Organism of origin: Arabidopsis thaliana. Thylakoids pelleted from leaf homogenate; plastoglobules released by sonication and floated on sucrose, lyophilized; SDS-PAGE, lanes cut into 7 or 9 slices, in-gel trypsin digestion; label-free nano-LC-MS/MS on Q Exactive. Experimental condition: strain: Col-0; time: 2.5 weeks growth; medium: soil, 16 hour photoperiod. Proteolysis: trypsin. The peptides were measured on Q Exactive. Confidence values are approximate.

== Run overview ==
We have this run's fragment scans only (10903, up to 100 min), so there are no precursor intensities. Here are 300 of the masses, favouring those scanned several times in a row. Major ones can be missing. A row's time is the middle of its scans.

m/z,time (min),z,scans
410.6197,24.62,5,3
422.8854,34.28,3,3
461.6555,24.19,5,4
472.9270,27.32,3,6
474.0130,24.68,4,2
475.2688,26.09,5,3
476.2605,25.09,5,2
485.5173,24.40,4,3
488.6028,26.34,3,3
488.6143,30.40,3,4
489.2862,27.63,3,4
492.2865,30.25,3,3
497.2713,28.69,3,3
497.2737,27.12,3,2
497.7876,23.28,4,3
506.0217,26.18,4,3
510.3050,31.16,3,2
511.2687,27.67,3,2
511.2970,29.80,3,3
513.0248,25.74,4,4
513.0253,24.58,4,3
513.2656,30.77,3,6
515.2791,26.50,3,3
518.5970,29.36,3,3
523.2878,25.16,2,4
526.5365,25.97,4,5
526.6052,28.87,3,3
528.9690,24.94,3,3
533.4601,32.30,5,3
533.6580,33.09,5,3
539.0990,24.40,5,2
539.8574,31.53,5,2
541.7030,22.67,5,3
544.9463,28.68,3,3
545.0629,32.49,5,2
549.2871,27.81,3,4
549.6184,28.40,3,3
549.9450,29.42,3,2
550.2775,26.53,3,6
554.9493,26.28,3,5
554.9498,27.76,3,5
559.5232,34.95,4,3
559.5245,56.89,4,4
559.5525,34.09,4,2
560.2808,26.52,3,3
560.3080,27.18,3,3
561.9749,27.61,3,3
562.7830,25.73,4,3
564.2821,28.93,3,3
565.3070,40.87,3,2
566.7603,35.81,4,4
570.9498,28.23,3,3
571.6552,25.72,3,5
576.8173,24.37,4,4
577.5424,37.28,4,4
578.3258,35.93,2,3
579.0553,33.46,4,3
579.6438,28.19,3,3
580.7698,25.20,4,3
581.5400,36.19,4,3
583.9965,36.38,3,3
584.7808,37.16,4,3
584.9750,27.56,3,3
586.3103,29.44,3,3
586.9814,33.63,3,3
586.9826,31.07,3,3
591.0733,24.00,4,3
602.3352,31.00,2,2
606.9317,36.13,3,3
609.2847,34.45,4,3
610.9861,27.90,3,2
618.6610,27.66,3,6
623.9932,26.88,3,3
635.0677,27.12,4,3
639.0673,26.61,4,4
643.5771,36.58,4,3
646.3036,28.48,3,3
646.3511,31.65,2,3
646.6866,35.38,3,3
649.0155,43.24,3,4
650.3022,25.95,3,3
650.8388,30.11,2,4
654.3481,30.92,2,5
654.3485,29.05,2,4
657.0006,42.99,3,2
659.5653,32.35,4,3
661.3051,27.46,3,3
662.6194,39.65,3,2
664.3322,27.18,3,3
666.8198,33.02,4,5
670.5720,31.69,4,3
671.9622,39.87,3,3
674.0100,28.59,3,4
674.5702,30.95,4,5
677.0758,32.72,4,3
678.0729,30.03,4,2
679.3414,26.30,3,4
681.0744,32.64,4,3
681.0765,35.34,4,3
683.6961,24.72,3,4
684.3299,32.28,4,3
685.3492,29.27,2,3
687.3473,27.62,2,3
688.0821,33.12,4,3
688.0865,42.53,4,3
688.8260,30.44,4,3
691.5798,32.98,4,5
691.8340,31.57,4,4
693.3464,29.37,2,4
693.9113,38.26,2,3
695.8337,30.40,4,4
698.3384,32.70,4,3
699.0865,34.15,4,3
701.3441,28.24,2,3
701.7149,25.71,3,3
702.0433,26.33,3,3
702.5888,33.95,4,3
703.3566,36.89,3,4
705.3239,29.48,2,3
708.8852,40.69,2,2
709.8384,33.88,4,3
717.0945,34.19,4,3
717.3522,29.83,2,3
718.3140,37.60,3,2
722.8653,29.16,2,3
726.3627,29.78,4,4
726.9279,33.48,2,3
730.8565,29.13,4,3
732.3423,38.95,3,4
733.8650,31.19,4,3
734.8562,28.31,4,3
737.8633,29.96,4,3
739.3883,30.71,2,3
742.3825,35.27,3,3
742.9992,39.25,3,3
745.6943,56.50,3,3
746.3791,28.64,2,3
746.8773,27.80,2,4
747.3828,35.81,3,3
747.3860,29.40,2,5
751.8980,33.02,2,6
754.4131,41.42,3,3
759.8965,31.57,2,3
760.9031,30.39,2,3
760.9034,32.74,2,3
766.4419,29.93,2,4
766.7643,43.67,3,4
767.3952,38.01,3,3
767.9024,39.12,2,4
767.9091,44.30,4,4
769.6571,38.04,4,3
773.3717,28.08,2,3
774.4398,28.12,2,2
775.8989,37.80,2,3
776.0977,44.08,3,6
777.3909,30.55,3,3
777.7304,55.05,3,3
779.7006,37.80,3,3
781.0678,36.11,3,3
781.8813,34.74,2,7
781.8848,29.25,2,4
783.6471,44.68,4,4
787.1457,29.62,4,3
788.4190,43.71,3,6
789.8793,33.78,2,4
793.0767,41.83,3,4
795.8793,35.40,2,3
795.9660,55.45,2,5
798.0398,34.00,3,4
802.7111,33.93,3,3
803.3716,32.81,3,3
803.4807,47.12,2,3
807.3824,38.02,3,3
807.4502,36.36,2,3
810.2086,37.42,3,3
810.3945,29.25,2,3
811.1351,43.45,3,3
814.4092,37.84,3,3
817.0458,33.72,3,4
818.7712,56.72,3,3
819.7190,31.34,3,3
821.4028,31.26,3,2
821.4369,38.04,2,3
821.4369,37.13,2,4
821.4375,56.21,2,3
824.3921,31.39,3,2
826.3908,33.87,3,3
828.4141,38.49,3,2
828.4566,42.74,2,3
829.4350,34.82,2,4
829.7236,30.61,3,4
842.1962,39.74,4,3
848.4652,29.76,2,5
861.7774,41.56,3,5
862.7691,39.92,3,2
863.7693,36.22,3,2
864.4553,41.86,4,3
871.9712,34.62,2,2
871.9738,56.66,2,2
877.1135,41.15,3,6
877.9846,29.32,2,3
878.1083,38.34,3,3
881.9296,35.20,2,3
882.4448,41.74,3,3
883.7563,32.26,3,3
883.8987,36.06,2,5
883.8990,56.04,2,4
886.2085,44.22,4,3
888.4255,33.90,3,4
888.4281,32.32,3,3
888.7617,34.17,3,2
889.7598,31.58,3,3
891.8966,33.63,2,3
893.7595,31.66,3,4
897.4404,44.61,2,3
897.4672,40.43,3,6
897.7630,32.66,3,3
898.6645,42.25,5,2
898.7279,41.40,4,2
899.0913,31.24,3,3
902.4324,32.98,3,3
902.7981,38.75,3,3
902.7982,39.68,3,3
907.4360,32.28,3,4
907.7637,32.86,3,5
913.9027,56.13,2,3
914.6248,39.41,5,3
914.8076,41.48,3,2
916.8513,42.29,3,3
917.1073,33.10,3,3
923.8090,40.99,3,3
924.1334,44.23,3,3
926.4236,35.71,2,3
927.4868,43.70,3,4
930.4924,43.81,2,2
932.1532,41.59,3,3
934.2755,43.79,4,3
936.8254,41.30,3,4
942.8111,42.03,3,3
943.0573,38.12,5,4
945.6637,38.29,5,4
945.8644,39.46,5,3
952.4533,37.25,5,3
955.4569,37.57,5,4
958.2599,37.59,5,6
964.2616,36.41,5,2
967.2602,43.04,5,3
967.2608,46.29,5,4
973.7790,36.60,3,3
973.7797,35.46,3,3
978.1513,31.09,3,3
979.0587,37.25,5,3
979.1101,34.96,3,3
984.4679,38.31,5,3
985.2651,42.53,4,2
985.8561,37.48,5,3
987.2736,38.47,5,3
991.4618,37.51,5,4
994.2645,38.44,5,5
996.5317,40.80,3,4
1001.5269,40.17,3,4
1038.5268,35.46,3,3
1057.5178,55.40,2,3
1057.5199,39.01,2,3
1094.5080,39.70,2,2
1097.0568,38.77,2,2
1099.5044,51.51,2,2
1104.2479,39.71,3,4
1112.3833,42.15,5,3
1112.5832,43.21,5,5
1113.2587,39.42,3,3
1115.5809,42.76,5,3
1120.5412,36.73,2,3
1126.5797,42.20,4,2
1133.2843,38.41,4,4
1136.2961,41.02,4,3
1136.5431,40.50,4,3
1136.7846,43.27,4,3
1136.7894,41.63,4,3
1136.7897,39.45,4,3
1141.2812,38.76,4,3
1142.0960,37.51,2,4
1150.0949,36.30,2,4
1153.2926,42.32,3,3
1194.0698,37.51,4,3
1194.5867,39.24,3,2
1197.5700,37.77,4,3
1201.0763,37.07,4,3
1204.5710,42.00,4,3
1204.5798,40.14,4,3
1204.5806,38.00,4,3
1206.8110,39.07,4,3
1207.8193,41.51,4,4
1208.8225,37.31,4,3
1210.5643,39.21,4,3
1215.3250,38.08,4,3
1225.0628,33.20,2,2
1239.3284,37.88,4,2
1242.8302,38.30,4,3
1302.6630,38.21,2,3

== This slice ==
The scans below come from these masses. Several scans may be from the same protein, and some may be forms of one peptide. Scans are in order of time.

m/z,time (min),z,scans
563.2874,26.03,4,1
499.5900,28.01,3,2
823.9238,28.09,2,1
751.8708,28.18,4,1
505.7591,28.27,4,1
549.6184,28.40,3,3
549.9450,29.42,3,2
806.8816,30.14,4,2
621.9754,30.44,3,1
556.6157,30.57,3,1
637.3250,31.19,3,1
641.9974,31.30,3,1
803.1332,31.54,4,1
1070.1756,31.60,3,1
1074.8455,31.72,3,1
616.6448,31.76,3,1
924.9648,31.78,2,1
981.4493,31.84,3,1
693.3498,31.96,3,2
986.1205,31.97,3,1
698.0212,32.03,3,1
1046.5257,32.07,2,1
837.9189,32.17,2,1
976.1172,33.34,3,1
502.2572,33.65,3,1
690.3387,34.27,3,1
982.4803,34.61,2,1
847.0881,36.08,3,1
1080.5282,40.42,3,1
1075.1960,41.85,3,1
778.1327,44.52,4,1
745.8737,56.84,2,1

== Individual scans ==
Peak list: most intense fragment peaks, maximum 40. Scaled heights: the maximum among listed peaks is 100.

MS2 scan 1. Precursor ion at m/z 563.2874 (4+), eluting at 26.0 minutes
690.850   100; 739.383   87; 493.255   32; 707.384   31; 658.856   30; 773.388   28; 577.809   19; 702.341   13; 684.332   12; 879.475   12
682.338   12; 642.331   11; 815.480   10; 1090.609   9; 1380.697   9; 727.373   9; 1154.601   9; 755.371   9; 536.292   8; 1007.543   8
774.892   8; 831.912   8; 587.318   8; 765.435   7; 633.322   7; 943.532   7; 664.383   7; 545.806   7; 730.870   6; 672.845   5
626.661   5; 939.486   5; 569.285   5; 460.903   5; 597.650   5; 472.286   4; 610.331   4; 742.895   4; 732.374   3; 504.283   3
Identified fragments:
y4: 536.29
y5 +K: 664.38
y6 +T: 765.44
y7 +N: 879.48
y8 +Q: 1007.54
y9 +F: 1154.60
y9^2: 577.81
y10^2 +E: 642.33
y11 +P: 1380.70
y11^2: 690.85
y11^3: 460.90
y12^2 +P: 739.38
y12^3: 493.26
y13^2 +A: 774.89
y14^2 +N: 831.91
y15^3 +K: 597.65
y16^2 +S: 939.49
y16^3: 626.66
b7: 702.34
b8 +A: 773.39
y7-CH4SO: 815.48
y8-CH4SO: 943.53
y9-CH4SO: 1090.61
y9-CH4SO^2: 545.81
y9-NH3^2: 569.29
y10-CH4SO^2: 610.33
y10-H2O^2: 633.32
y11-CH4SO^2: 658.86
y11-NH3^2: 682.34
y12-CH4SO^2: 707.38
y12-NH3^2: 730.87
y13-CH4SO^2: 742.90
b7-H2O: 684.33
b8-H2O: 755.37
Ranking: {"ADSVSKNAPPEFQNTKLM[Oxidation]TR": 0.99}
Source protein: Oxygen-evolving enhancer protein 1-1, chloroplastic (PSBO1, P23321)

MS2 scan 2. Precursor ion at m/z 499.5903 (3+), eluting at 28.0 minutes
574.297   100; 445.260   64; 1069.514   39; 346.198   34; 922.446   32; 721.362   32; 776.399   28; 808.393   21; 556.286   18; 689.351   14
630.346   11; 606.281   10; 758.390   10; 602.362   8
Identified fragments:
y4: 445.26
y5 +E: 574.30
y6 +F: 721.36
y7 +S: 808.39
y8 +N: 922.45
y9 +F: 1069.51
b6: 689.35
b7 +S: 776.40
y5-H2O: 556.29
b7-H2O: 758.39
Ranking: {"AVEKFNSFEVNGR": 0.99}
Source protein: RNA-binding protein CP31B, chloroplastic (CP31B, Q9FGS0)

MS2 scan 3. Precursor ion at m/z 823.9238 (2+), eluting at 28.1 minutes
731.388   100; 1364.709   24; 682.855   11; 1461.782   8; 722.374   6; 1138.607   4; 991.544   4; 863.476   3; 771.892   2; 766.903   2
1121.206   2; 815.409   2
Identified fragments:
y7: 863.48
y8 +Q: 991.54
y9 +F: 1138.61
y11 +PE: 1364.71
y11^2: 682.86
y12 +P: 1461.78
y12^2: 731.39
y13^2 +A: 766.90
y12-H2O^2: 722.37
precursor-NH3^2: 815.41
Ranking: {"NAPPEFQNTKLMTR": 0.90}
Source protein: Oxygen-evolving enhancer protein 1-1, chloroplastic (PSBO1, P23321)

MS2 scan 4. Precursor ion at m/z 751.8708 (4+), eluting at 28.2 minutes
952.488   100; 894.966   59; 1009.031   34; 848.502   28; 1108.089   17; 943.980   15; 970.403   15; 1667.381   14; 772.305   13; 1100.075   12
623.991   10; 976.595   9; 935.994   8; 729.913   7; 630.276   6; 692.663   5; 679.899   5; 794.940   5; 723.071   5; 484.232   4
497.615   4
Identified fragments:
y8: 848.50
y9 +K: 976.60
y13^2: 729.91
y17^2: 894.97
y18^2 +D: 952.49
y19^2 +I: 1009.03
y21^2 +PT: 1108.09
b7: 630.28
y18-NH3^2: 943.98
b8-H2O: 772.31
b10-H2O: 970.40
Ranking: {"GTGTANQC[Carbamidomethyl]PTIDGGSETFSFKPGKYAGKK": 0.90}
Source protein: Oxygen-evolving enhancer protein 1-1, chloroplastic (PSBO1, P23321)

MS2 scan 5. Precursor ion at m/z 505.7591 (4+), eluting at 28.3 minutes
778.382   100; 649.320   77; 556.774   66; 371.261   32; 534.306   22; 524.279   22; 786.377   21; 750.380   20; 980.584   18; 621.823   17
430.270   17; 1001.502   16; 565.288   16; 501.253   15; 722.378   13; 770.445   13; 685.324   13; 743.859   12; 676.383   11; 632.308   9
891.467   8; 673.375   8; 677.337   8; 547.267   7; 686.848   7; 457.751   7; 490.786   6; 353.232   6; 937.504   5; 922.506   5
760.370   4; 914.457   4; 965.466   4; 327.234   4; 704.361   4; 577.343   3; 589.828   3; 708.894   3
Identified fragments:
y5: 685.32
y6 +T: 786.38
y7 +K: 914.46
y8 +S: 1001.50
y8^2: 501.25
y9^2 +Q: 565.29
y10^2 +I: 621.82
y12^2 +DE: 743.86
b4: 534.31
b5 +D: 649.32
b6 +E: 778.38
b7 +I: 891.47
y6-CH4SO: 722.38
y8-CH4SO: 937.50
y9-NH3^2: 556.77
y10-CH4SO^2: 589.83
y11-H2O^2: 677.34
b3-H2O: 353.23
b5-NH3: 632.31
b6-H2O: 760.37
a6: 750.38
Ranking: {"RLTYDEIQSKTYM[Oxidation]EVK": 0.99}
Source protein: Oxygen-evolving enhancer protein 1-1, chloroplastic (PSBO1, P23321) (or a close relative)

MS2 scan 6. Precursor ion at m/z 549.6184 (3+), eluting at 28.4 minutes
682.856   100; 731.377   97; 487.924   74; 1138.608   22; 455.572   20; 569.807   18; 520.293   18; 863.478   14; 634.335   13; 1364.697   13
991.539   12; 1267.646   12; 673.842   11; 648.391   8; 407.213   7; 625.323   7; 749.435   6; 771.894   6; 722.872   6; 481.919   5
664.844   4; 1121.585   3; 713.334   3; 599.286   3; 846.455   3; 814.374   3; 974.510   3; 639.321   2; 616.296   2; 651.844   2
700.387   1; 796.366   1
The same neutral mass as scan 3, at another charge and at about the same time. The peaks in common include that scan's y7, y8, y9, y11, y11^2 and y12^2.
Identified fragments:
y3 +MTR: 407.21
y4 +L: 520.29
y5 +K: 648.39
y6 +T: 749.44
y7 +N: 863.48
y8 +Q: 991.54
y9 +F: 1138.61
y9^2: 569.81
y10 +E: 1267.65
y10^2: 634.34
y11 +P: 1364.70
y11^2: 682.86
y11^3: 455.57
y12^2 +P: 731.38
y12^3: 487.92
y7-NH3: 846.46
y8-NH3: 974.51
y9-NH3: 1121.59
y10-H2O^2: 625.32
y12-NH3^2: 722.87
int(PPEFQ): 599.29
Ranking: {"NAPPEFQNTKLMTR": 0.99}
Source protein: Oxygen-evolving enhancer protein 1-1, chloroplastic (PSBO1, P23321)

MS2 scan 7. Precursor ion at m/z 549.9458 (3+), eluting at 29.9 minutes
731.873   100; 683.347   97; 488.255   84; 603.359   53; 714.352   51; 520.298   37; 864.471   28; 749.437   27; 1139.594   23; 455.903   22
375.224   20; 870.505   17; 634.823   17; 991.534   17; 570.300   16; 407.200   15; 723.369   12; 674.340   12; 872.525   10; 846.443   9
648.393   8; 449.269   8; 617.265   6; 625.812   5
Compared with scan 6, this peptide measures about 0.98 Da heavier. Recurring here: that scan's y4, y5 and y6. Shifted by that mass, divided by the ion's charge: that scan's y7 to 864.47, y9 to 1139.59, y9^2 to 570.30, y10^2 to 634.82, y11^2 to 683.35.
Identified fragments:
y4: 520.30
y5 +K: 648.39
y6 +T: 749.44
y6^2: 375.22
y7 +N[Deamidated]: 864.47
y9 +FQ: 1139.59
y9^2: 570.30
y10^2 +E: 634.82
y11^2 +P: 683.35
y11^3: 455.90
y12^2 +P: 731.87
y7-H2O: 846.44
y8-NH3^2: 488.26
y10-H2O^2: 625.81
y11-H2O^2: 674.34
y12-NH3^2: 723.37
Ranking: {"NAPPEFQN[Deamidated]TKLMTR": 0.98}
Source protein: Oxygen-evolving enhancer protein 1-1, chloroplastic (PSBO1, P23321)

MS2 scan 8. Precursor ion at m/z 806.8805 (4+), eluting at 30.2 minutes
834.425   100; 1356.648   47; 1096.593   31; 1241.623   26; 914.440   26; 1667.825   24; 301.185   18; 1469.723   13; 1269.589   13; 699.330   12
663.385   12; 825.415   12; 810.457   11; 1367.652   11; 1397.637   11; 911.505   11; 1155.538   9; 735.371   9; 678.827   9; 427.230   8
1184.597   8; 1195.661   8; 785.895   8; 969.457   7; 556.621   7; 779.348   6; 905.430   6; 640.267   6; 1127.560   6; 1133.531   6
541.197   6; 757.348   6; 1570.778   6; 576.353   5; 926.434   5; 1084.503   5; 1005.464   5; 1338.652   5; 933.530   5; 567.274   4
Identified fragments:
y3 +PGK: 301.19
y5 +FK: 576.35
y6 +S: 663.39
y7 +F: 810.46
y8 +T: 911.51
y10 +SE: 1127.56
y11 +G: 1184.60
y12 +G: 1241.62
y13 +D: 1356.65
y13^2: 678.83
y14 +I: 1469.72
y14^2: 735.37
y15 +T: 1570.78
y15^2: 785.90
y16 +P: 1667.83
y16^2: 834.43
y16^3: 556.62
y17^2 +C[Carbamidomethyl]: 914.44
b4: 541.20
b5 +V: 640.27
b8 +KGT: 926.43
b10 +GT: 1084.50
b11 +A: 1155.54
b12 +N: 1269.59
b13 +Q: 1397.64
b13^2: 699.33
b14^2 +C[Carbamidomethyl]: 779.35
y13-H2O: 1338.65
y16-H2O^2: 825.42
y17-H2O^2: 905.43
y18-H2O^2: 969.46
Ranking: {"TYM[Oxidation]EVKGTGTANQC[Carbamidomethyl]PTIDGGSETFSFKPGK": 0.99}
Source protein: Oxygen-evolving enhancer protein 1-1, chloroplastic (PSBO1, P23321)

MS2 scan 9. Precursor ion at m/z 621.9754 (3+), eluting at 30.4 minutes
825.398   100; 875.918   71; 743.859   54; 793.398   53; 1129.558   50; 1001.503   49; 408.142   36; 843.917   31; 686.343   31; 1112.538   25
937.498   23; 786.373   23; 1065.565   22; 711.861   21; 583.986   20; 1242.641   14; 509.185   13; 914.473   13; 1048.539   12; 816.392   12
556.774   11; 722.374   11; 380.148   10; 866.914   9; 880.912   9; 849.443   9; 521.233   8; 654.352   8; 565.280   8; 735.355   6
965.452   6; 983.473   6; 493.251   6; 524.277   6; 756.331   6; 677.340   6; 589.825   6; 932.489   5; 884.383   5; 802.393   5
Relative to scan 5, this peptide measures about 156.10 Da lighter. Shared peaks include that scan's y6, y7, y8, y9^2 and y12^2. Shifted by that mass: that scan's b7 to 735.36 (b6 here).
Identified fragments:
y6: 786.37
y7 +K: 914.47
y8 +S: 1001.50
y9 +Q: 1129.56
y9^2: 565.28
y10 +I: 1242.64
y11^2 +E: 686.34
y12^2 +D: 743.86
y13^2 +Y: 825.40
y14^2 +T: 875.92
b6: 735.36
y6-CH4SO: 722.37
y8-CH4SO: 937.50
y8-H2O: 983.47
y9-CH4SO: 1065.57
y9-NH3: 1112.54
y9-NH3^2: 556.77
y11-CH4SO^2: 654.35
y11-H2O^2: 677.34
y12-CH4SO^2: 711.86
y13-CH4SO^2: 793.40
y13-H2O^2: 816.39
y14-CH4SO^2: 843.92
y14-H2O^2: 866.91
int(TYD): 380.15
int(YDE): 408.14
Ranking: {"LTYDEIQSKTYM[Oxidation]EVK": 0.99}
Source protein: Oxygen-evolving enhancer protein 1-1, chloroplastic (PSBO1, P23321) (or a close relative)

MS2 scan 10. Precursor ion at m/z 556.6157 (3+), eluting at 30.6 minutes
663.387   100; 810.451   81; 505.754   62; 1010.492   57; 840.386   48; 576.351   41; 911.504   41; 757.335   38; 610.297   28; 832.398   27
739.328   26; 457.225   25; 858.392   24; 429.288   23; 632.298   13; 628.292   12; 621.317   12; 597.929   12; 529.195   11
Compared with scan 8, this peptide measures about 1556.67 Da lighter. The peaks in common include scan 8's y5, y6, y7 and y8.
Identified fragments:
y4: 429.29
y5 +F: 576.35
y6 +S: 663.39
y7 +F: 810.45
y8 +T: 911.50
y12^2: 621.32
b7: 628.29
b8 +E: 757.34
b9 +T: 858.39
b7-H2O: 610.30
b8-H2O: 739.33
b9-H2O: 840.39
Ranking: {"PTIDGGSETFSFKPGK": 0.90}
Source protein: Oxygen-evolving enhancer protein 1-1, chloroplastic (PSBO1, P23321)

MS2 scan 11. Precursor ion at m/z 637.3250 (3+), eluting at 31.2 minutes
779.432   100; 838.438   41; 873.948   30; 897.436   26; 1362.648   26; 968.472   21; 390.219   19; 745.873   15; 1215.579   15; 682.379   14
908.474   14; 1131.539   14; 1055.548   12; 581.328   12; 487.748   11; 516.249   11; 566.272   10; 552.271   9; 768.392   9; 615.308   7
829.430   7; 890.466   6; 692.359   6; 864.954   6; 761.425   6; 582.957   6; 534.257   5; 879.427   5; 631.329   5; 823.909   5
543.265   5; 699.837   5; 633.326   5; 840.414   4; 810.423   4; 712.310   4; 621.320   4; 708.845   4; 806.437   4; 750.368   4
Identified fragments:
y5: 581.33
y6 +T: 682.38
y7 +P: 779.43
y7^2: 390.22
y8 +E: 908.47
y9 +F: 1055.55
y10 +C[Carbamidomethyl]: 1215.58
y11 +F: 1362.65
y12^2 +K: 745.87
y14^2 +GK: 838.44
y15^2 +A: 873.95
b9: 1131.54
b9^2: 566.27
b12^2 +PTS: 708.85
y7-H2O: 761.43
y8-H2O: 890.47
y14-H2O^2: 829.43
y15-H2O^2: 864.95
b12-H2O^2: 699.84
precursor-H2O^3: 631.33
int(PTSFT): 534.26
int(PTSFTV): 633.33
Ranking: {"YAGKKFC[Carbamidomethyl]FEPTSFTVK": 0.99}
Source protein: Oxygen-evolving enhancer protein 1-1, chloroplastic (PSBO1, P23321)

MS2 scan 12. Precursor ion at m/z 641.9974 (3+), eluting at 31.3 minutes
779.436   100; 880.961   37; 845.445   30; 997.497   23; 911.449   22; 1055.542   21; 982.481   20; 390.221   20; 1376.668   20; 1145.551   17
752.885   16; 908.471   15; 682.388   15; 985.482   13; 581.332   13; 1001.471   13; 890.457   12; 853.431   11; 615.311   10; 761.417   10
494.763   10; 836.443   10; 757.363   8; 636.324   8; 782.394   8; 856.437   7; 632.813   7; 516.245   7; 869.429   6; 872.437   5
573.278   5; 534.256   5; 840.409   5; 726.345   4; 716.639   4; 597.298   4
Relative to scan 11, the neutral mass is about 14.02 Da heavier. Shared peaks include that scan's y5, y6, y7, y7^2, y8 and y9. Moved by the same mass, divided by the ion's charge: that scan's b9 to 1145.55, b9^2 to 573.28, y11 to 1376.67, y12^2 to 752.89, y14^2 to 845.45.
Identified fragments:
y5: 581.33
y6 +T: 682.39
y7 +P: 779.44
y7^2: 390.22
y8 +E: 908.47
y9 +F: 1055.54
y10^2 +C[Propionamide]: 615.31
y11 +F: 1376.67
y12^2 +K: 752.89
y14^2 +GK: 845.45
y15^2 +A: 880.96
b7: 869.43
b9 +FE: 1145.55
b9^2: 573.28
y7-H2O: 761.42
y8-H2O: 890.46
y14-H2O^2: 836.44
y15-NH3^2: 872.44
precursor-NH3^3: 636.32
int(PTSFT): 534.26
Ranking: {"YAGKKFC[Propionamide]FEPTSFTVK": 0.75}
Source protein: Oxygen-evolving enhancer protein 1-1, chloroplastic (PSBO1, P23321), if the peptide is right

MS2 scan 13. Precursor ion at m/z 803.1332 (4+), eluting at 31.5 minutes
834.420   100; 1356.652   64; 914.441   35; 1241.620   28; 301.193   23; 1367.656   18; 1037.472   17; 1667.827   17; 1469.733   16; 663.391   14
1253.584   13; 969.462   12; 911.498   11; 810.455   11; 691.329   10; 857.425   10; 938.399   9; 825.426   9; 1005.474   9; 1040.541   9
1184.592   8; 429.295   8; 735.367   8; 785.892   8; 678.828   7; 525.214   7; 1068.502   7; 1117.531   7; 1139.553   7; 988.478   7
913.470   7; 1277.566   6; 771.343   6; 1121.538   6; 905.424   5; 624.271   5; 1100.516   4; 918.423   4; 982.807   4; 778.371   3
Identified fragments:
y6: 663.39
y7 +F: 810.46
y8 +T: 911.50
y9 +E: 1040.54
y11 +GS: 1184.59
y12 +G: 1241.62
y13 +D: 1356.65
y13^2: 678.83
y14 +I: 1469.73
y14^2: 735.37
y15^2 +T: 785.89
y16 +P: 1667.83
y16^2: 834.42
y17^2 +C[Carbamidomethyl]: 914.44
y21^2: 1121.54
b5: 624.27
b10: 1068.50
b11 +A: 1139.55
b12 +N: 1253.58
b13^2 +Q: 691.33
b14^2 +C[Carbamidomethyl]: 771.34
y16-H2O^2: 825.43
y17-H2O^2: 905.42
y18-H2O^2: 969.46
b17-NH3^2: 918.42
Ranking: {"TYMEVKGTGTANQC[Carbamidomethyl]PTIDGGSETFSFKPGK selected as M+1": 0.99}
Source protein: Oxygen-evolving enhancer protein 1-1, chloroplastic (PSBO1, P23321)

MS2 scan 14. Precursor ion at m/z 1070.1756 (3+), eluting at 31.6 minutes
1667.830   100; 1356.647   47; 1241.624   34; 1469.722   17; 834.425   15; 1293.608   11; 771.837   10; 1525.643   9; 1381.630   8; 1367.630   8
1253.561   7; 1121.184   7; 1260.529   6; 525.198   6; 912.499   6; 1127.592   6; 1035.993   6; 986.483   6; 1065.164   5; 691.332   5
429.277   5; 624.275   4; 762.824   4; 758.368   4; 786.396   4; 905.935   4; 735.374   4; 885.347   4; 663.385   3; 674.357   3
Relative to scan 8, the neutral mass is about 15.99 Da lighter. Recurring here: scan 8's y6, y12, y13, y14, y14^2, y16 and y16^2. Moved by the same mass, divided by the ion's charge: that scan's b4 to 525.20, b5 to 624.28, b13 to 1381.63, b13^2 to 691.33.
Identified fragments:
y4: 429.28
y6 +SF: 663.39
y10: 1127.59
y12 +GG: 1241.62
y13 +D: 1356.65
y14 +I: 1469.72
y14^2: 735.37
y16 +PT: 1667.83
y16^2: 834.43
b4: 525.20
b5 +V: 624.28
b12: 1253.56
b13 +Q: 1381.63
b13^2: 691.33
y17-NH3^2: 905.94
b14-NH3^2: 762.82
Ranking: {"TYMEVKGTGTANQC[Carbamidomethyl]PTIDGGSETFSFKPGK": 0.90}
Source protein: Oxygen-evolving enhancer protein 1-1, chloroplastic (PSBO1, P23321)

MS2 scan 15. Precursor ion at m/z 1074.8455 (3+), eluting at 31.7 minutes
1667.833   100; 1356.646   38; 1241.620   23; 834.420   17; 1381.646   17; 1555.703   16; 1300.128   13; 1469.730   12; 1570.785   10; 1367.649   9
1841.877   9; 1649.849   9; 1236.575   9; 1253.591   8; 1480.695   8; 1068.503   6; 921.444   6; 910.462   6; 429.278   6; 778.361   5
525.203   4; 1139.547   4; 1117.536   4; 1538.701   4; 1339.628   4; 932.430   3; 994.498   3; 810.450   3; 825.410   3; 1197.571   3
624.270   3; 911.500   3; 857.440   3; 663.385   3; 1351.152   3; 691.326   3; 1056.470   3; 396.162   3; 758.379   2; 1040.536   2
Compared with scan 14, the neutral mass is about 14.01 Da heavier. Shared peaks include scan 14's b13^2, y4, y6, y12, y13, y14, y16 and y16^2.
Identified fragments:
y4: 429.28
y6 +SF: 663.39
y7 +F: 810.45
y8 +T: 911.50
y9 +E: 1040.54
y12 +GGS: 1241.62
y13 +D: 1356.65
y14 +I: 1469.73
y15 +T: 1570.79
y16 +P: 1667.83
y16^2: 834.42
y17 +C[Propionamide]: 1841.88
y17^2: 921.44
y25^2: 1300.13
b3 +TYM: 396.16
b4 +E: 525.20
b5 +V: 624.27
b10: 1068.50
b11 +A: 1139.55
b12 +N: 1253.59
b13 +Q: 1381.65
b13^2: 691.33
b14 +C[Propionamide]: 1555.70
b29^2: 1538.70
y13-NH3: 1339.63
y16-H2O^2: 825.41
Ranking: {"TYMEVKGTGTANQC[Propionamide]PTIDGGSETFSFKPGK": 0.90}
Source protein: Oxygen-evolving enhancer protein 1-1, chloroplastic (PSBO1, P23321)

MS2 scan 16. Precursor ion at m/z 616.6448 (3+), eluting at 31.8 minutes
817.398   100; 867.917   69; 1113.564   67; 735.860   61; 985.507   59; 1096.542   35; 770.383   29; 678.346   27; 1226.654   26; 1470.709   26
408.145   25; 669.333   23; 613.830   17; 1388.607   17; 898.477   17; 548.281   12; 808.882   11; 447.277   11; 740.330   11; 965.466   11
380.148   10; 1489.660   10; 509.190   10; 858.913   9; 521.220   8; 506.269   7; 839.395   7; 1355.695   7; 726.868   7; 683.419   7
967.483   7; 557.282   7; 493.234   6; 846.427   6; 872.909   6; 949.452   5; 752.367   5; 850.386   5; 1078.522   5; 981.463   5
Compared with scan 9, the neutral mass is about 15.99 Da lighter. Shifted by that mass, divided by the ion's charge: scan 9's y6 to 770.38, y7 to 898.48, y8 to 985.51, y9 to 1113.56, y9^2 to 557.28.
Identified fragments:
y4: 506.27
y5 +Y: 669.33
y6 +T: 770.38
y7 +K: 898.48
y8 +S: 985.51
y9 +Q: 1113.56
y9^2: 557.28
y10 +I: 1226.65
y10^2: 613.83
y11 +E: 1355.70
y11^2: 678.35
y12 +D: 1470.71
y12^2: 735.86
y13^2 +Y: 817.40
y14^2 +T: 867.92
b4: 493.23
y6-H2O: 752.37
y8-H2O: 967.48
y9-NH3: 1096.54
y9-H2O^2: 548.28
y12-H2O^2: 726.87
y13-NH3^2: 808.88
y14-H2O^2: 858.91
int(TYD): 380.15
int(YDE): 408.15
int(TYDE): 509.19
Ranking: {"LTYDEIQSKTYMEVK": 0.99}
Source protein: Oxygen-evolving enhancer protein 1-1, chloroplastic (PSBO1, P23321) (or a close relative)

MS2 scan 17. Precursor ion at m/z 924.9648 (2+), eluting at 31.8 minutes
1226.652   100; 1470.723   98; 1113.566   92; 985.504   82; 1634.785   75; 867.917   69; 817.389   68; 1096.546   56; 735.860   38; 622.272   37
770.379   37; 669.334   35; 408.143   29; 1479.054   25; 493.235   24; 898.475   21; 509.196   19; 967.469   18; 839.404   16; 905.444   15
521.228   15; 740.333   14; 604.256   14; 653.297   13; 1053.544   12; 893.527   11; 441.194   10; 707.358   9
Identified fragments:
y5: 669.33
y6 +T: 770.38
y7 +K: 898.48
y8 +S: 985.50
y9 +Q: 1113.57
y10 +I: 1226.65
y12 +DE: 1470.72
y12^2: 735.86
y13^2 +Y: 817.39
y14^2 +T: 867.92
b4: 493.24
b5 +E: 622.27
y9-NH3: 1096.55
b5-H2O: 604.26
int(YDE): 408.14
int(YDEI): 521.23
Ranking: {"LTYDEIQSKTYMEVK selected as M+1": 0.99}
Source protein: Oxygen-evolving enhancer protein 1-1, chloroplastic (PSBO1, P23321) (or a close relative)

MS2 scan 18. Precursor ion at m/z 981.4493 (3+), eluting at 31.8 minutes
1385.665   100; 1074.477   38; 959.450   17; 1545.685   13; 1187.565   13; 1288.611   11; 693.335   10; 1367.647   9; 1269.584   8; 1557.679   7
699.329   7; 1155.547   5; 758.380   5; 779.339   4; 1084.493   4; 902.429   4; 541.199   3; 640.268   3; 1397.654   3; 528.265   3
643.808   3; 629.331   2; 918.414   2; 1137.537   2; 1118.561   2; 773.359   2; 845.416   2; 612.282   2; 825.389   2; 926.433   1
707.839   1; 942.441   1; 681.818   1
Relative to scan 8, this peptide measures about 282.17 Da lighter. Recurring here: that scan's b5, b8, b10, b11, b12, b13, b13^2 and b14^2. Shifted by that mass: scan 8's y8 to 629.33 (y5 here), y11 to 902.43 (y8 here), y12 to 959.45 (y9 here), y13 to 1074.48 (y10 here), y14 to 1187.57 (y11 here).
Identified fragments:
y5: 629.33
y6 +E: 758.38
y7 +S: 845.42
y8 +G: 902.43
y9 +G: 959.45
y10 +D: 1074.48
y11 +I: 1187.57
y12 +T: 1288.61
y13 +P: 1385.67
y13^2: 693.34
y14 +C[Carbamidomethyl]: 1545.69
y14^2: 773.36
b4: 541.20
b5 +V: 640.27
b7 +KG: 825.39
b8 +T: 926.43
b10 +GT: 1084.49
b11 +A: 1155.55
b12 +N: 1269.58
b13 +Q: 1397.65
b13^2: 699.33
b14 +C[Carbamidomethyl]: 1557.68
b14^2: 779.34
y13-H2O: 1367.65
b11-H2O: 1137.54
Ranking: {"TYM[Oxidation]EVKGTGTANQC[Carbamidomethyl]PTIDGGSETFSFK": 0.99}
Source protein: Oxygen-evolving enhancer protein 1-1, chloroplastic (PSBO1, P23321) (or a close relative)

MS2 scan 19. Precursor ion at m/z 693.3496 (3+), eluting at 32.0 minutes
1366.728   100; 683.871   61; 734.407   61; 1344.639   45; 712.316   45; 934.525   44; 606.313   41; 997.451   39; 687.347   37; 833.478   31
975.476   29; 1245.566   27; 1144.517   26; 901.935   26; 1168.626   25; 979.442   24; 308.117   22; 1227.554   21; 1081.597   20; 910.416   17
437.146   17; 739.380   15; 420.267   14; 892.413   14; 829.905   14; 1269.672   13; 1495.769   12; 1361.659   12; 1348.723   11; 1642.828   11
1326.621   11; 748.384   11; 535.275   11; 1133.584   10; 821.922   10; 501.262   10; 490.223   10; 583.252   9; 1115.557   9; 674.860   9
Identified fragments:
y5: 535.28
y6 +A: 606.31
y7 +K: 734.41
y8 +V: 833.48
y9 +T: 934.53
y10 +F: 1081.60
y11 +S: 1168.63
y12 +T: 1269.67
y13 +P: 1366.73
y13^2: 683.87
y14 +E: 1495.77
y14^2: 748.38
y15 +F: 1642.83
y15^2: 821.92
y16^2 +C[Carbamidomethyl]: 901.94
y17^2 +F: 975.48
b5: 712.32
b7 +PT: 910.42
b8 +S: 997.45
b9 +F: 1144.52
b10 +T: 1245.57
b11 +V: 1344.64
b14^2 +KAD: 829.91
y13-H2O: 1348.72
y13-H2O^2: 674.86
y14-H2O^2: 739.38
b7-H2O: 892.41
b8-H2O: 979.44
b8-H2O^2: 490.22
b10-H2O: 1227.55
b11-H2O: 1326.62
precursor-H2O^3: 687.35
Ranking: {"KFC[Carbamidomethyl]FEPTSFTVKADSVSK": 0.99}
Source protein: Oxygen-evolving enhancer protein 1-1, chloroplastic (PSBO1, P23321) (or a close relative)

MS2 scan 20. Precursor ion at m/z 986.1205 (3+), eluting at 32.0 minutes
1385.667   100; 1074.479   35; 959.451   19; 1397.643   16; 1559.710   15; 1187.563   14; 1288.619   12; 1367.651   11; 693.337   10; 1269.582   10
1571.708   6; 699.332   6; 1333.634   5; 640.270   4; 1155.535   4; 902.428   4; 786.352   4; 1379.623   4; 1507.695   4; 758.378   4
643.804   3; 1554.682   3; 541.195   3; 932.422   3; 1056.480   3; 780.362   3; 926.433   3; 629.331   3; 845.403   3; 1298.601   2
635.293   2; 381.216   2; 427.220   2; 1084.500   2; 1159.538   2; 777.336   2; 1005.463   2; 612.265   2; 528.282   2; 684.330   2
Compared with scan 18, this peptide measures about 14.01 Da heavier. Shared peaks include that scan's y7, y8, y9, y10, y11, y12, y13 and y13^2. Moved by the same mass, divided by the ion's charge: scan 18's b14 to 1571.71, b14^2 to 786.35, y14 to 1559.71, y14^2 to 780.36.
Identified fragments:
y3 +SFK: 381.22
y4 +F: 528.28
y5 +T: 629.33
y6 +E: 758.38
y7 +S: 845.40
y8 +G: 902.43
y9 +G: 959.45
y10 +D: 1074.48
y11 +I: 1187.56
y12 +T: 1288.62
y13 +P: 1385.67
y13^2: 693.34
y14 +C[Propionamide]: 1559.71
y14^2: 780.36
b4: 541.20
b5 +V: 640.27
b8 +KGT: 926.43
b10 +GT: 1084.50
b11 +A: 1155.54
b12 +N: 1269.58
b12^2: 635.29
b13 +Q: 1397.64
b13^2: 699.33
b14 +C[Propionamide]: 1571.71
b14^2: 786.35
b20^2: 1056.48
y13-H2O: 1367.65
y13-H2O^2: 684.33
b13-H2O: 1379.62
b14-CH4SO: 1507.70
b14-NH3: 1554.68
b14-H2O^2: 777.34
int(PTID): 427.22
Ranking: {"TYM[Oxidation]EVKGTGTANQC[Propionamide]PTIDGGSETFSFK": 0.90}
Source protein: Oxygen-evolving enhancer protein 1-1, chloroplastic (PSBO1, P23321) (or a close relative)

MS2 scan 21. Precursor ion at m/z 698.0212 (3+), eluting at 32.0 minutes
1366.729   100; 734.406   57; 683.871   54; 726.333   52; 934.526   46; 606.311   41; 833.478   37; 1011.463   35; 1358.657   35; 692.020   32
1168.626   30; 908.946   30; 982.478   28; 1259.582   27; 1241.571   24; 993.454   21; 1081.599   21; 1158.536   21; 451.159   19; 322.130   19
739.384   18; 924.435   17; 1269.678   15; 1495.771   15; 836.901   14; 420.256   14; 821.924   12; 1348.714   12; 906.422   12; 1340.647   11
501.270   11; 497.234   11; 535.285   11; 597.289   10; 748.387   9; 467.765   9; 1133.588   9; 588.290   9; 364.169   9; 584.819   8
Compared with scan 19, this peptide measures about 14.01 Da heavier. The peaks in common include scan 19's y10, y11, y12, y13, y13^2, y14, y14^2 and y15^2. Shifted by that mass: that scan's b5 to 726.33, b7 to 924.44, b8 to 1011.46, b9 to 1158.54, b10 to 1259.58.
Identified fragments:
y6: 606.31
y7 +K: 734.41
y8 +V: 833.48
y9 +T: 934.53
y9^2: 467.77
y10 +F: 1081.60
y11 +S: 1168.63
y11^2: 584.82
y12 +T: 1269.68
y13 +P: 1366.73
y13^2: 683.87
y14 +E: 1495.77
y14^2: 748.39
y15^2 +F: 821.92
y16^2 +C[Propionamide]: 908.95
y17^2 +F: 982.48
b4: 597.29
b5 +E: 726.33
b7 +PT: 924.44
b8 +S: 1011.46
b9 +F: 1158.54
b10 +T: 1259.58
b11 +V: 1358.66
b14^2 +KAD: 836.90
y13-H2O: 1348.71
y14-H2O^2: 739.38
b7-H2O: 906.42
b8-H2O: 993.45
b8-H2O^2: 497.23
b10-H2O: 1241.57
b11-H2O: 1340.65
precursor-H2O^3: 692.02
Ranking: {"KFC[Propionamide]FEPTSFTVKADSVSK": 0.90}
Source protein: Oxygen-evolving enhancer protein 1-1, chloroplastic (PSBO1, P23321) (or a close relative)

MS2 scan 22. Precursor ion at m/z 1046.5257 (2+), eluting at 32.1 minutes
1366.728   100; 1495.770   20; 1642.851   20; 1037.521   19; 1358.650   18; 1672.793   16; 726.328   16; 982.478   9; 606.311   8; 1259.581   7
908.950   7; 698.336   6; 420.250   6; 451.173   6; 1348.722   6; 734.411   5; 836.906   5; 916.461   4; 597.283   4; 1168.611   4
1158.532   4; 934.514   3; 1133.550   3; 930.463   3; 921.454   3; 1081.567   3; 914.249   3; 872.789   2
Identified fragments:
y4: 420.25
y6 +AD: 606.31
y7 +K: 734.41
y9 +TV: 934.51
y11 +SF: 1168.61
y13 +PT: 1366.73
y14 +E: 1495.77
y15 +F: 1642.85
b4: 597.28
b5 +E: 726.33
b9: 1158.53
b10 +T: 1259.58
b11 +V: 1358.65
b14 +KAD: 1672.79
b14^2: 836.91
y13-H2O: 1348.72
b16-NH3^2: 921.45
a5: 698.34
precursor-H2O^2: 1037.52
Ranking: {"K[Methyl]FC[Carbamidomethyl]FEPTSFTVKADSVSK": 0.30, "KFC[Carbamidomethyl]FE[Methyl]PTSFTVKADSVSK": 0.15}
Positional isomers that this scan does not fully resolve.
Source protein: Oxygen-evolving enhancer protein 1-1, chloroplastic (PSBO1, P23321) (or a close relative), if the peptide is right

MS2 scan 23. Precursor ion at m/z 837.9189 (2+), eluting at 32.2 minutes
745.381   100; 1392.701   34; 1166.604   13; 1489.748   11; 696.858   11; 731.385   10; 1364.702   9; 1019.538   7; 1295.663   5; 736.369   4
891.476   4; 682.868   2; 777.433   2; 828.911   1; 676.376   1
Relative to scan 6, the neutral mass is about 27.99 Da heavier. Shifted by that mass: scan 6's y6 to 777.43, y7 to 891.48, y8 to 1019.54, y9 to 1166.60, y10 to 1295.66.
Identified fragments:
y6: 777.43
y7 +N: 891.48
y8 +Q: 1019.54
y9 +F: 1166.60
y10 +E: 1295.66
y11 +P: 1392.70
y11^2: 696.86
y12 +P: 1489.75
y12^2: 745.38
y12-H2O^2: 736.37
precursor-H2O^2: 828.91
Ranking: {"NAPPEFQNTK[Formyl]LMTR": 0.55, "NAPPEFQNTKLMT[Formyl]R": 0.20, "NAPPEFQNT[Formyl]KLMTR": 0.15}
Positional isomers that this scan does not fully resolve.
Source protein: Oxygen-evolving enhancer protein 1-1, chloroplastic (PSBO1, P23321)

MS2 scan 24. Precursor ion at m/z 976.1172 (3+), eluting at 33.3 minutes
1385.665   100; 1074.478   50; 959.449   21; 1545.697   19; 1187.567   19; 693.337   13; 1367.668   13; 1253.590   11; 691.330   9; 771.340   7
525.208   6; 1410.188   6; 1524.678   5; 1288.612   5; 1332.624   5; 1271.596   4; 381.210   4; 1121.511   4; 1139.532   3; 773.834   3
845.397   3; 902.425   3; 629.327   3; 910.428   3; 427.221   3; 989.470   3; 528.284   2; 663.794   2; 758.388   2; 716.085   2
Relative to scan 18, this peptide measures about 16.00 Da lighter. The peaks in common include that scan's y8, y9, y10, y11, y12, y13, y13^2 and y14. Shifted by that mass, divided by the ion's charge: scan 18's b4 to 525.21, b8 to 910.43, b11 to 1139.53, b12 to 1253.59, b13^2 to 691.33.
Identified fragments:
y3 +SFK: 381.21
y4 +F: 528.28
y5 +T: 629.33
y7 +SE: 845.40
y8 +G: 902.43
y9 +G: 959.45
y10 +D: 1074.48
y11 +I: 1187.57
y12 +T: 1288.61
y13 +P: 1385.67
y13^2: 693.34
y14 +C[Carbamidomethyl]: 1545.70
b4: 525.21
b8: 910.43
b11 +GTA: 1139.53
b12 +N: 1253.59
b13^2 +Q: 691.33
b14^2 +C[Carbamidomethyl]: 771.34
y12-NH3: 1271.60
y13-H2O: 1367.67
b11-H2O: 1121.51
int(PTID): 427.22
Ranking: {"TYMEVKGTGTANQC[Carbamidomethyl]PTIDGGSETFSFK": 0.99}
Source protein: Oxygen-evolving enhancer protein 1-1, chloroplastic (PSBO1, P23321) (or a close relative)

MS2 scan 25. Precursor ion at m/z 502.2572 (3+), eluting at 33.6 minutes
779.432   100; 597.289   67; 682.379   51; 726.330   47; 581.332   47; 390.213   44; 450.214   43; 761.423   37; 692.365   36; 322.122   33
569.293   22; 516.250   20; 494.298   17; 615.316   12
Against scan 11, this peptide measures about 405.20 Da lighter. Recurring here: that scan's y5, y6 and y7. Moved by the same mass: scan 11's b9 to 726.33 (b5 here).
Identified fragments:
y4: 494.30
y5 +S: 581.33
y6 +T: 682.38
y7 +P: 779.43
b3 +K[Methyl]FC[Carbamidomethyl]: 450.21
b4 +F: 597.29
b5 +E: 726.33
y7-H2O: 761.42
a4: 569.29
Ranking: {"K[Methyl]FC[Carbamidomethyl]FEPTSFTVK": 0.80}
Source protein: Oxygen-evolving enhancer protein 1-1, chloroplastic (PSBO1, P23321) (or a close relative), if the peptide is right

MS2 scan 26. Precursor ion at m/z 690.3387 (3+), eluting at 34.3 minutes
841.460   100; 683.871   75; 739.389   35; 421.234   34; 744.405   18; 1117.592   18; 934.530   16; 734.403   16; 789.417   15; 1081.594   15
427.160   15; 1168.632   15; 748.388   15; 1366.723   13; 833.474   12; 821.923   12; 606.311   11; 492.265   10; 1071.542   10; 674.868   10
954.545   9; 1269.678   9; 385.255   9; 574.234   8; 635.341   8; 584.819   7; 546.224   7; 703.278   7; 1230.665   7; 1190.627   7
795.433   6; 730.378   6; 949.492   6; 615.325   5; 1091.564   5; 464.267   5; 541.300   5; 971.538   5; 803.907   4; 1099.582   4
Relative to scan 19, the neutral mass is about 9.03 Da lighter. Recurring here: that scan's y9, y10, y11, y12, y13, y13^2, y14^2 and y15^2. Shifted by that mass: that scan's b5 to 703.28.
Identified fragments:
y6: 606.31
y7 +K: 734.40
y8 +V: 833.47
y9 +T: 934.53
y10 +F: 1081.59
y10^2: 541.30
y11 +S: 1168.63
y11^2: 584.82
y12 +T: 1269.68
y12^2: 635.34
y13 +P: 1366.72
y13^2: 683.87
y14^2 +E: 748.39
y15^2 +F: 821.92
b3 +KFC[Trioxidation]: 427.16
b4 +F: 574.23
b5 +E: 703.28
y13-H2O^2: 674.87
y14-H2O^2: 739.39
Ranking: {"KFC[Trioxidation]FEPTSFTVKADSVSK": 0.55}
Source protein: Oxygen-evolving enhancer protein 1-1, chloroplastic (PSBO1, P23321) (or a close relative), if the peptide is right

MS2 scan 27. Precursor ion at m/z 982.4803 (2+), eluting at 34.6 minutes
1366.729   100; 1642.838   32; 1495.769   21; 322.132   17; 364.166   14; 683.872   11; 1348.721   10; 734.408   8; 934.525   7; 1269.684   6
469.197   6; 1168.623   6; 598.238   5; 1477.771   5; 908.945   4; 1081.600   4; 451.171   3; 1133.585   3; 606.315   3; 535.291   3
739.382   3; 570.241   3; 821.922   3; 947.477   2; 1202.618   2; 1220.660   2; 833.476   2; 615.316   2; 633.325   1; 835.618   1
Against scan 21, this peptide measures about 128.10 Da lighter. Shared peaks include that scan's y10, y11, y12, y13, y13^2, y14, y15^2 and y16^2. Moved by the same mass: that scan's b4 to 469.20 (b3 here), b5 to 598.24 (b4 here).
Identified fragments:
y6: 606.32
y7 +K: 734.41
y8 +V: 833.48
y9 +T: 934.53
y10 +F: 1081.60
y11 +S: 1168.62
y12 +T: 1269.68
y13 +P: 1366.73
y13^2: 683.87
y14 +E: 1495.77
y15 +F: 1642.84
y15^2: 821.92
y16^2 +C[Propionamide]: 908.95
b3 +FC[Propionamide]F: 469.20
b4 +E: 598.24
y13-H2O: 1348.72
y14-H2O: 1477.77
y14-H2O^2: 739.38
a4: 570.24
int(PTSFTV): 633.33
Ranking: {"FC[Propionamide]FEPTSFTVKADSVSK": 0.90}
Source protein: Oxygen-evolving enhancer protein 1-1, chloroplastic (PSBO1, P23321) (or a close relative)

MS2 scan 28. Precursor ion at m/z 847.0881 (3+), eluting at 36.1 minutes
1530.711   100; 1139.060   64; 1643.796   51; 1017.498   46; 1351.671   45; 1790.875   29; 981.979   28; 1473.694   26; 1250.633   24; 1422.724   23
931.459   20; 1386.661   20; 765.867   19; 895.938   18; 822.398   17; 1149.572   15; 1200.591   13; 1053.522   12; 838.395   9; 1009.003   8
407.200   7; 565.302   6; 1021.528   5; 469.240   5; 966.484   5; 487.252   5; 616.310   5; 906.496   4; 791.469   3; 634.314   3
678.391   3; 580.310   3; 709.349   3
Identified fragments:
y5: 580.31
y6 +E: 709.35
y7 +E: 838.40
y8 +K: 966.48
y9 +S: 1053.52
y10 +F: 1200.59
y12 +GE: 1386.66
y13 +S: 1473.69
y14 +G: 1530.71
y14^2: 765.87
y15 +L: 1643.80
y15^2: 822.40
y16 +F: 1790.88
y16^2: 895.94
y17^2 +A: 931.46
y18^2 +T: 981.98
y19^2 +A: 1017.50
y22^2 +SGV: 1139.06
b4: 407.20
Ranking: {"YVSGVATAFLGSGEFSKEEYQAAK": 0.99}
Source protein: Non-canonical heme oxygenase HOZ, chloroplastic (HOZ, Q8LDU1)

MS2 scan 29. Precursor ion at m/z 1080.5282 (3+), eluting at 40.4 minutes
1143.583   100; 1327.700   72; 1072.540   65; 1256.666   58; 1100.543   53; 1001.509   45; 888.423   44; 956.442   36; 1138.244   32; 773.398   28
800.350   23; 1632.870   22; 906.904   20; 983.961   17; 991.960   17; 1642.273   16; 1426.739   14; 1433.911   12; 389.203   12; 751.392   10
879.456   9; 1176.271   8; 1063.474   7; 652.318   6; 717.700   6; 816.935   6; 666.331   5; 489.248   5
Identified fragments:
y7: 773.40
y8 +D: 888.42
y9 +L: 1001.51
y10 +A: 1072.54
y11 +A: 1143.58
y12 +I: 1256.67
y13 +A: 1327.70
b6: 652.32
b7 +V: 751.39
b8 +Q: 879.46
b14^2: 800.35
b16^2 +VN: 906.90
b17^2 +V: 956.44
b18^2 +A: 991.96
Ranking: {"SRGFGFVQM[Oxidation]SNENEVNVAIAALDGQNLEGR selected as M+1": 0.90}
Source protein: RNA-binding protein CP31B, chloroplastic (CP31B, Q9FGS0)

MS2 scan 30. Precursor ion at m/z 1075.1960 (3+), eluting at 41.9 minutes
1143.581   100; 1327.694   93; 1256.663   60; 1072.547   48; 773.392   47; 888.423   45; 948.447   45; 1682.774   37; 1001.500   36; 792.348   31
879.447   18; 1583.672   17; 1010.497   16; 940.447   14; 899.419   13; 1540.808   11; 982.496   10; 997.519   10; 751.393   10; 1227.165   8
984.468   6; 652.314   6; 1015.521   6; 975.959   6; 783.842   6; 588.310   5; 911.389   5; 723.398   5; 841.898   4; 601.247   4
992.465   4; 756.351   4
Identified fragments:
y5: 588.31
y7 +GQ: 773.39
y8 +D: 888.42
y9 +L: 1001.50
y10 +A: 1072.55
y11 +A: 1143.58
y12 +I: 1256.66
y13 +A: 1327.69
y15 +NV: 1540.81
b6: 652.31
b7 +V: 751.39
b8 +Q: 879.45
b9 +M: 1010.50
b14: 1583.67
b14^2: 792.35
b15 +V: 1682.77
b15^2: 841.90
b17^2 +NV: 948.45
y7-NH3: 756.35
y9-NH3: 984.47
y19-H2O^2: 997.52
b9-H2O: 992.47
b14-NH3^2: 783.84
a7: 723.40
a9: 982.50
Ranking: {"SRGFGFVQMSNENEVNVAIAALDGQNLEGR selected as M+1": 0.90}
Source protein: RNA-binding protein CP31B, chloroplastic (CP31B, Q9FGS0)

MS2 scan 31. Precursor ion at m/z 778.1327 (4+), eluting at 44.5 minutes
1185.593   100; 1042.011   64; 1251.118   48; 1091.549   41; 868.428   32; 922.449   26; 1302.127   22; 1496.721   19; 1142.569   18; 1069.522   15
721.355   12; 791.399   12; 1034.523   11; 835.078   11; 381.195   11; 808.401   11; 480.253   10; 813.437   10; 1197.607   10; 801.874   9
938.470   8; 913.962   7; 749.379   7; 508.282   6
Against scan 2, this peptide measures about 1612.75 Da heavier. The peaks in common include that scan's y6, y7, y8 and y9.
Identified fragments:
y6: 721.36
y7 +S: 808.40
y8 +N: 922.45
y9 +F: 1069.52
y10 +K: 1197.61
y13 +AVE: 1496.72
y18^2: 1042.01
y19^2 +V: 1091.55
y21^2 +ST: 1185.59
y22^2 +M: 1251.12
y15-H2O^2: 868.43
b21-H2O^2: 1142.57
Ranking: {"GFGFVTMSTVEEAEKAVEKFNSFEVNGR": 0.90}
Source protein: RNA-binding protein CP31B, chloroplastic (CP31B, Q9FGS0)

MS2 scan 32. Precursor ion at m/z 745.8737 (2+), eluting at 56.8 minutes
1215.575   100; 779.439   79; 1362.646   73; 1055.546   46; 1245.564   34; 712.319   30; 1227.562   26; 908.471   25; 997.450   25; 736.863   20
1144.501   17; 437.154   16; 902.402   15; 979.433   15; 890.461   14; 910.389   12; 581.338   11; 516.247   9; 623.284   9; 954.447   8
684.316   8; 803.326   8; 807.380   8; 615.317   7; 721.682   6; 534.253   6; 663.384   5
Against scan 11, this peptide measures about 419.22 Da lighter. The peaks in common include scan 11's y5, y7, y8, y9, y10 and y11. Moved by the same mass: that scan's b9 to 712.32 (b5 here).
Identified fragments:
y5: 581.34
y7 +PT: 779.44
y8 +E: 908.47
y9 +F: 1055.55
y10 +C[Carbamidomethyl]: 1215.58
y11 +F: 1362.65
b5: 712.32
b8 +PTS: 997.45
b9 +F: 1144.50
b10 +T: 1245.56
b10^2: 623.28
y8-H2O: 890.46
b8-H2O: 979.43
b10-H2O: 1227.56
a5: 684.32
precursor-H2O^2: 736.86
Ranking: {"KFC[Carbamidomethyl]FEPTSFTVK": 0.99}
Source protein: Oxygen-evolving enhancer protein 1-1, chloroplastic (PSBO1, P23321) (or a close relative)

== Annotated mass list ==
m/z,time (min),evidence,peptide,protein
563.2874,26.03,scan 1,ADSVSKNAPPEFQNTKLM[Oxidation]TR,PSBO1
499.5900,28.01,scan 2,AVEKFNSFEVNGR,CP31B
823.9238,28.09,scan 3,NAPPEFQNTKLMTR,PSBO1
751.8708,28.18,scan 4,GTGTANQC[Carbamidomethyl]PTIDGGSETFSFKPGKYAGKK,PSBO1
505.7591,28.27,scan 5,RLTYDEIQSKTYM[Oxidation]EVK,PSBO1 (or a close relative)
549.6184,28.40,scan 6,NAPPEFQNTKLMTR,PSBO1
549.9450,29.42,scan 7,NAPPEFQN[Deamidated]TKLMTR,PSBO1
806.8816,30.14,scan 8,TYM[Oxidation]EVKGTGTANQC[Carbamidomethyl]PTIDGGSETFSFKPGK,PSBO1
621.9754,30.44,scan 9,LTYDEIQSKTYM[Oxidation]EVK,PSBO1 (or a close relative)
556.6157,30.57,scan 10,PTIDGGSETFSFKPGK,PSBO1
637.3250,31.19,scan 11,YAGKKFC[Carbamidomethyl]FEPTSFTVK,PSBO1
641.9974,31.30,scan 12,YAGKKFC[Propionamide]FEPTSFTVK (uncertain),"PSBO1, if the peptide is right"
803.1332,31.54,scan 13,TYMEVKGTGTANQC[Carbamidomethyl]PTIDGGSETFSFKPGK selected as M+1,PSBO1
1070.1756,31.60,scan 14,TYMEVKGTGTANQC[Carbamidomethyl]PTIDGGSETFSFKPGK,PSBO1
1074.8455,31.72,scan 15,TYMEVKGTGTANQC[Propionamide]PTIDGGSETFSFKPGK,PSBO1
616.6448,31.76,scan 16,LTYDEIQSKTYMEVK,PSBO1 (or a close relative)
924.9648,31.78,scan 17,LTYDEIQSKTYMEVK selected as M+1,PSBO1 (or a close relative)
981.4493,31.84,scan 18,TYM[Oxidation]EVKGTGTANQC[Carbamidomethyl]PTIDGGSETFSFK,PSBO1 (or a close relative)
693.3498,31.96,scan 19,KFC[Carbamidomethyl]FEPTSFTVKADSVSK,PSBO1 (or a close relative)
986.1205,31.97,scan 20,TYM[Oxidation]EVKGTGTANQC[Propionamide]PTIDGGSETFSFK,PSBO1 (or a close relative)
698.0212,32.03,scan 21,KFC[Propionamide]FEPTSFTVKADSVSK,PSBO1 (or a close relative)
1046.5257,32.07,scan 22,K[Methyl]FC[Carbamidomethyl]FEPTSFTVKADSVSK (only a guess),"PSBO1 (or a close relative), if the peptide is right"
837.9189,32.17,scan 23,NAPPEFQNTK[Formyl]LMTR (site uncertain),PSBO1
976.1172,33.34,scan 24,TYMEVKGTGTANQC[Carbamidomethyl]PTIDGGSETFSFK,PSBO1 (or a close relative)
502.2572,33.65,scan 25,K[Methyl]FC[Carbamidomethyl]FEPTSFTVK (uncertain),"PSBO1 (or a close relative), if the peptide is right"
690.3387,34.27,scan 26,KFC[Trioxidation]FEPTSFTVKADSVSK (uncertain),"PSBO1 (or a close relative), if the peptide is right"
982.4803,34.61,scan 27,FC[Propionamide]FEPTSFTVKADSVSK,PSBO1 (or a close relative)
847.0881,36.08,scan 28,YVSGVATAFLGSGEFSKEEYQAAK,HOZ
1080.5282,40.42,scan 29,SRGFGFVQM[Oxidation]SNENEVNVAIAALDGQNLEGR selected as M+1,CP31B
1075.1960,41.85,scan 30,SRGFGFVQMSNENEVNVAIAALDGQNLEGR selected as M+1,CP31B
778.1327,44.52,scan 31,GFGFVTMSTVEEAEKAVEKFNSFEVNGR,CP31B
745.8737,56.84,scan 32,KFC[Carbamidomethyl]FEPTSFTVK,PSBO1 (or a close relative)

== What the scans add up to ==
- Scans 1, 3, 4, 5, 6, 7, 8, 9, 10, 11, 13, 14, 15, 16, 17, 18, 19, 20, 21, 23, 24, 27 and 32: 12 peptides of Oxygen-evolving enhancer protein 1-1, chloroplastic (PSBO1, P23321). These scans cover residues 91-166 of its 332 residues. 6 of the peptides could also come from a close relative. Scans 12, 22, 25 and 26 may belong here too.
- Scans 2, 29, 30 and 31: 3 peptides of RNA-binding protein CP31B, chloroplastic (CP31B, Q9FGS0). These scans cover residues 155-182 and 247-276 of its 289 residues.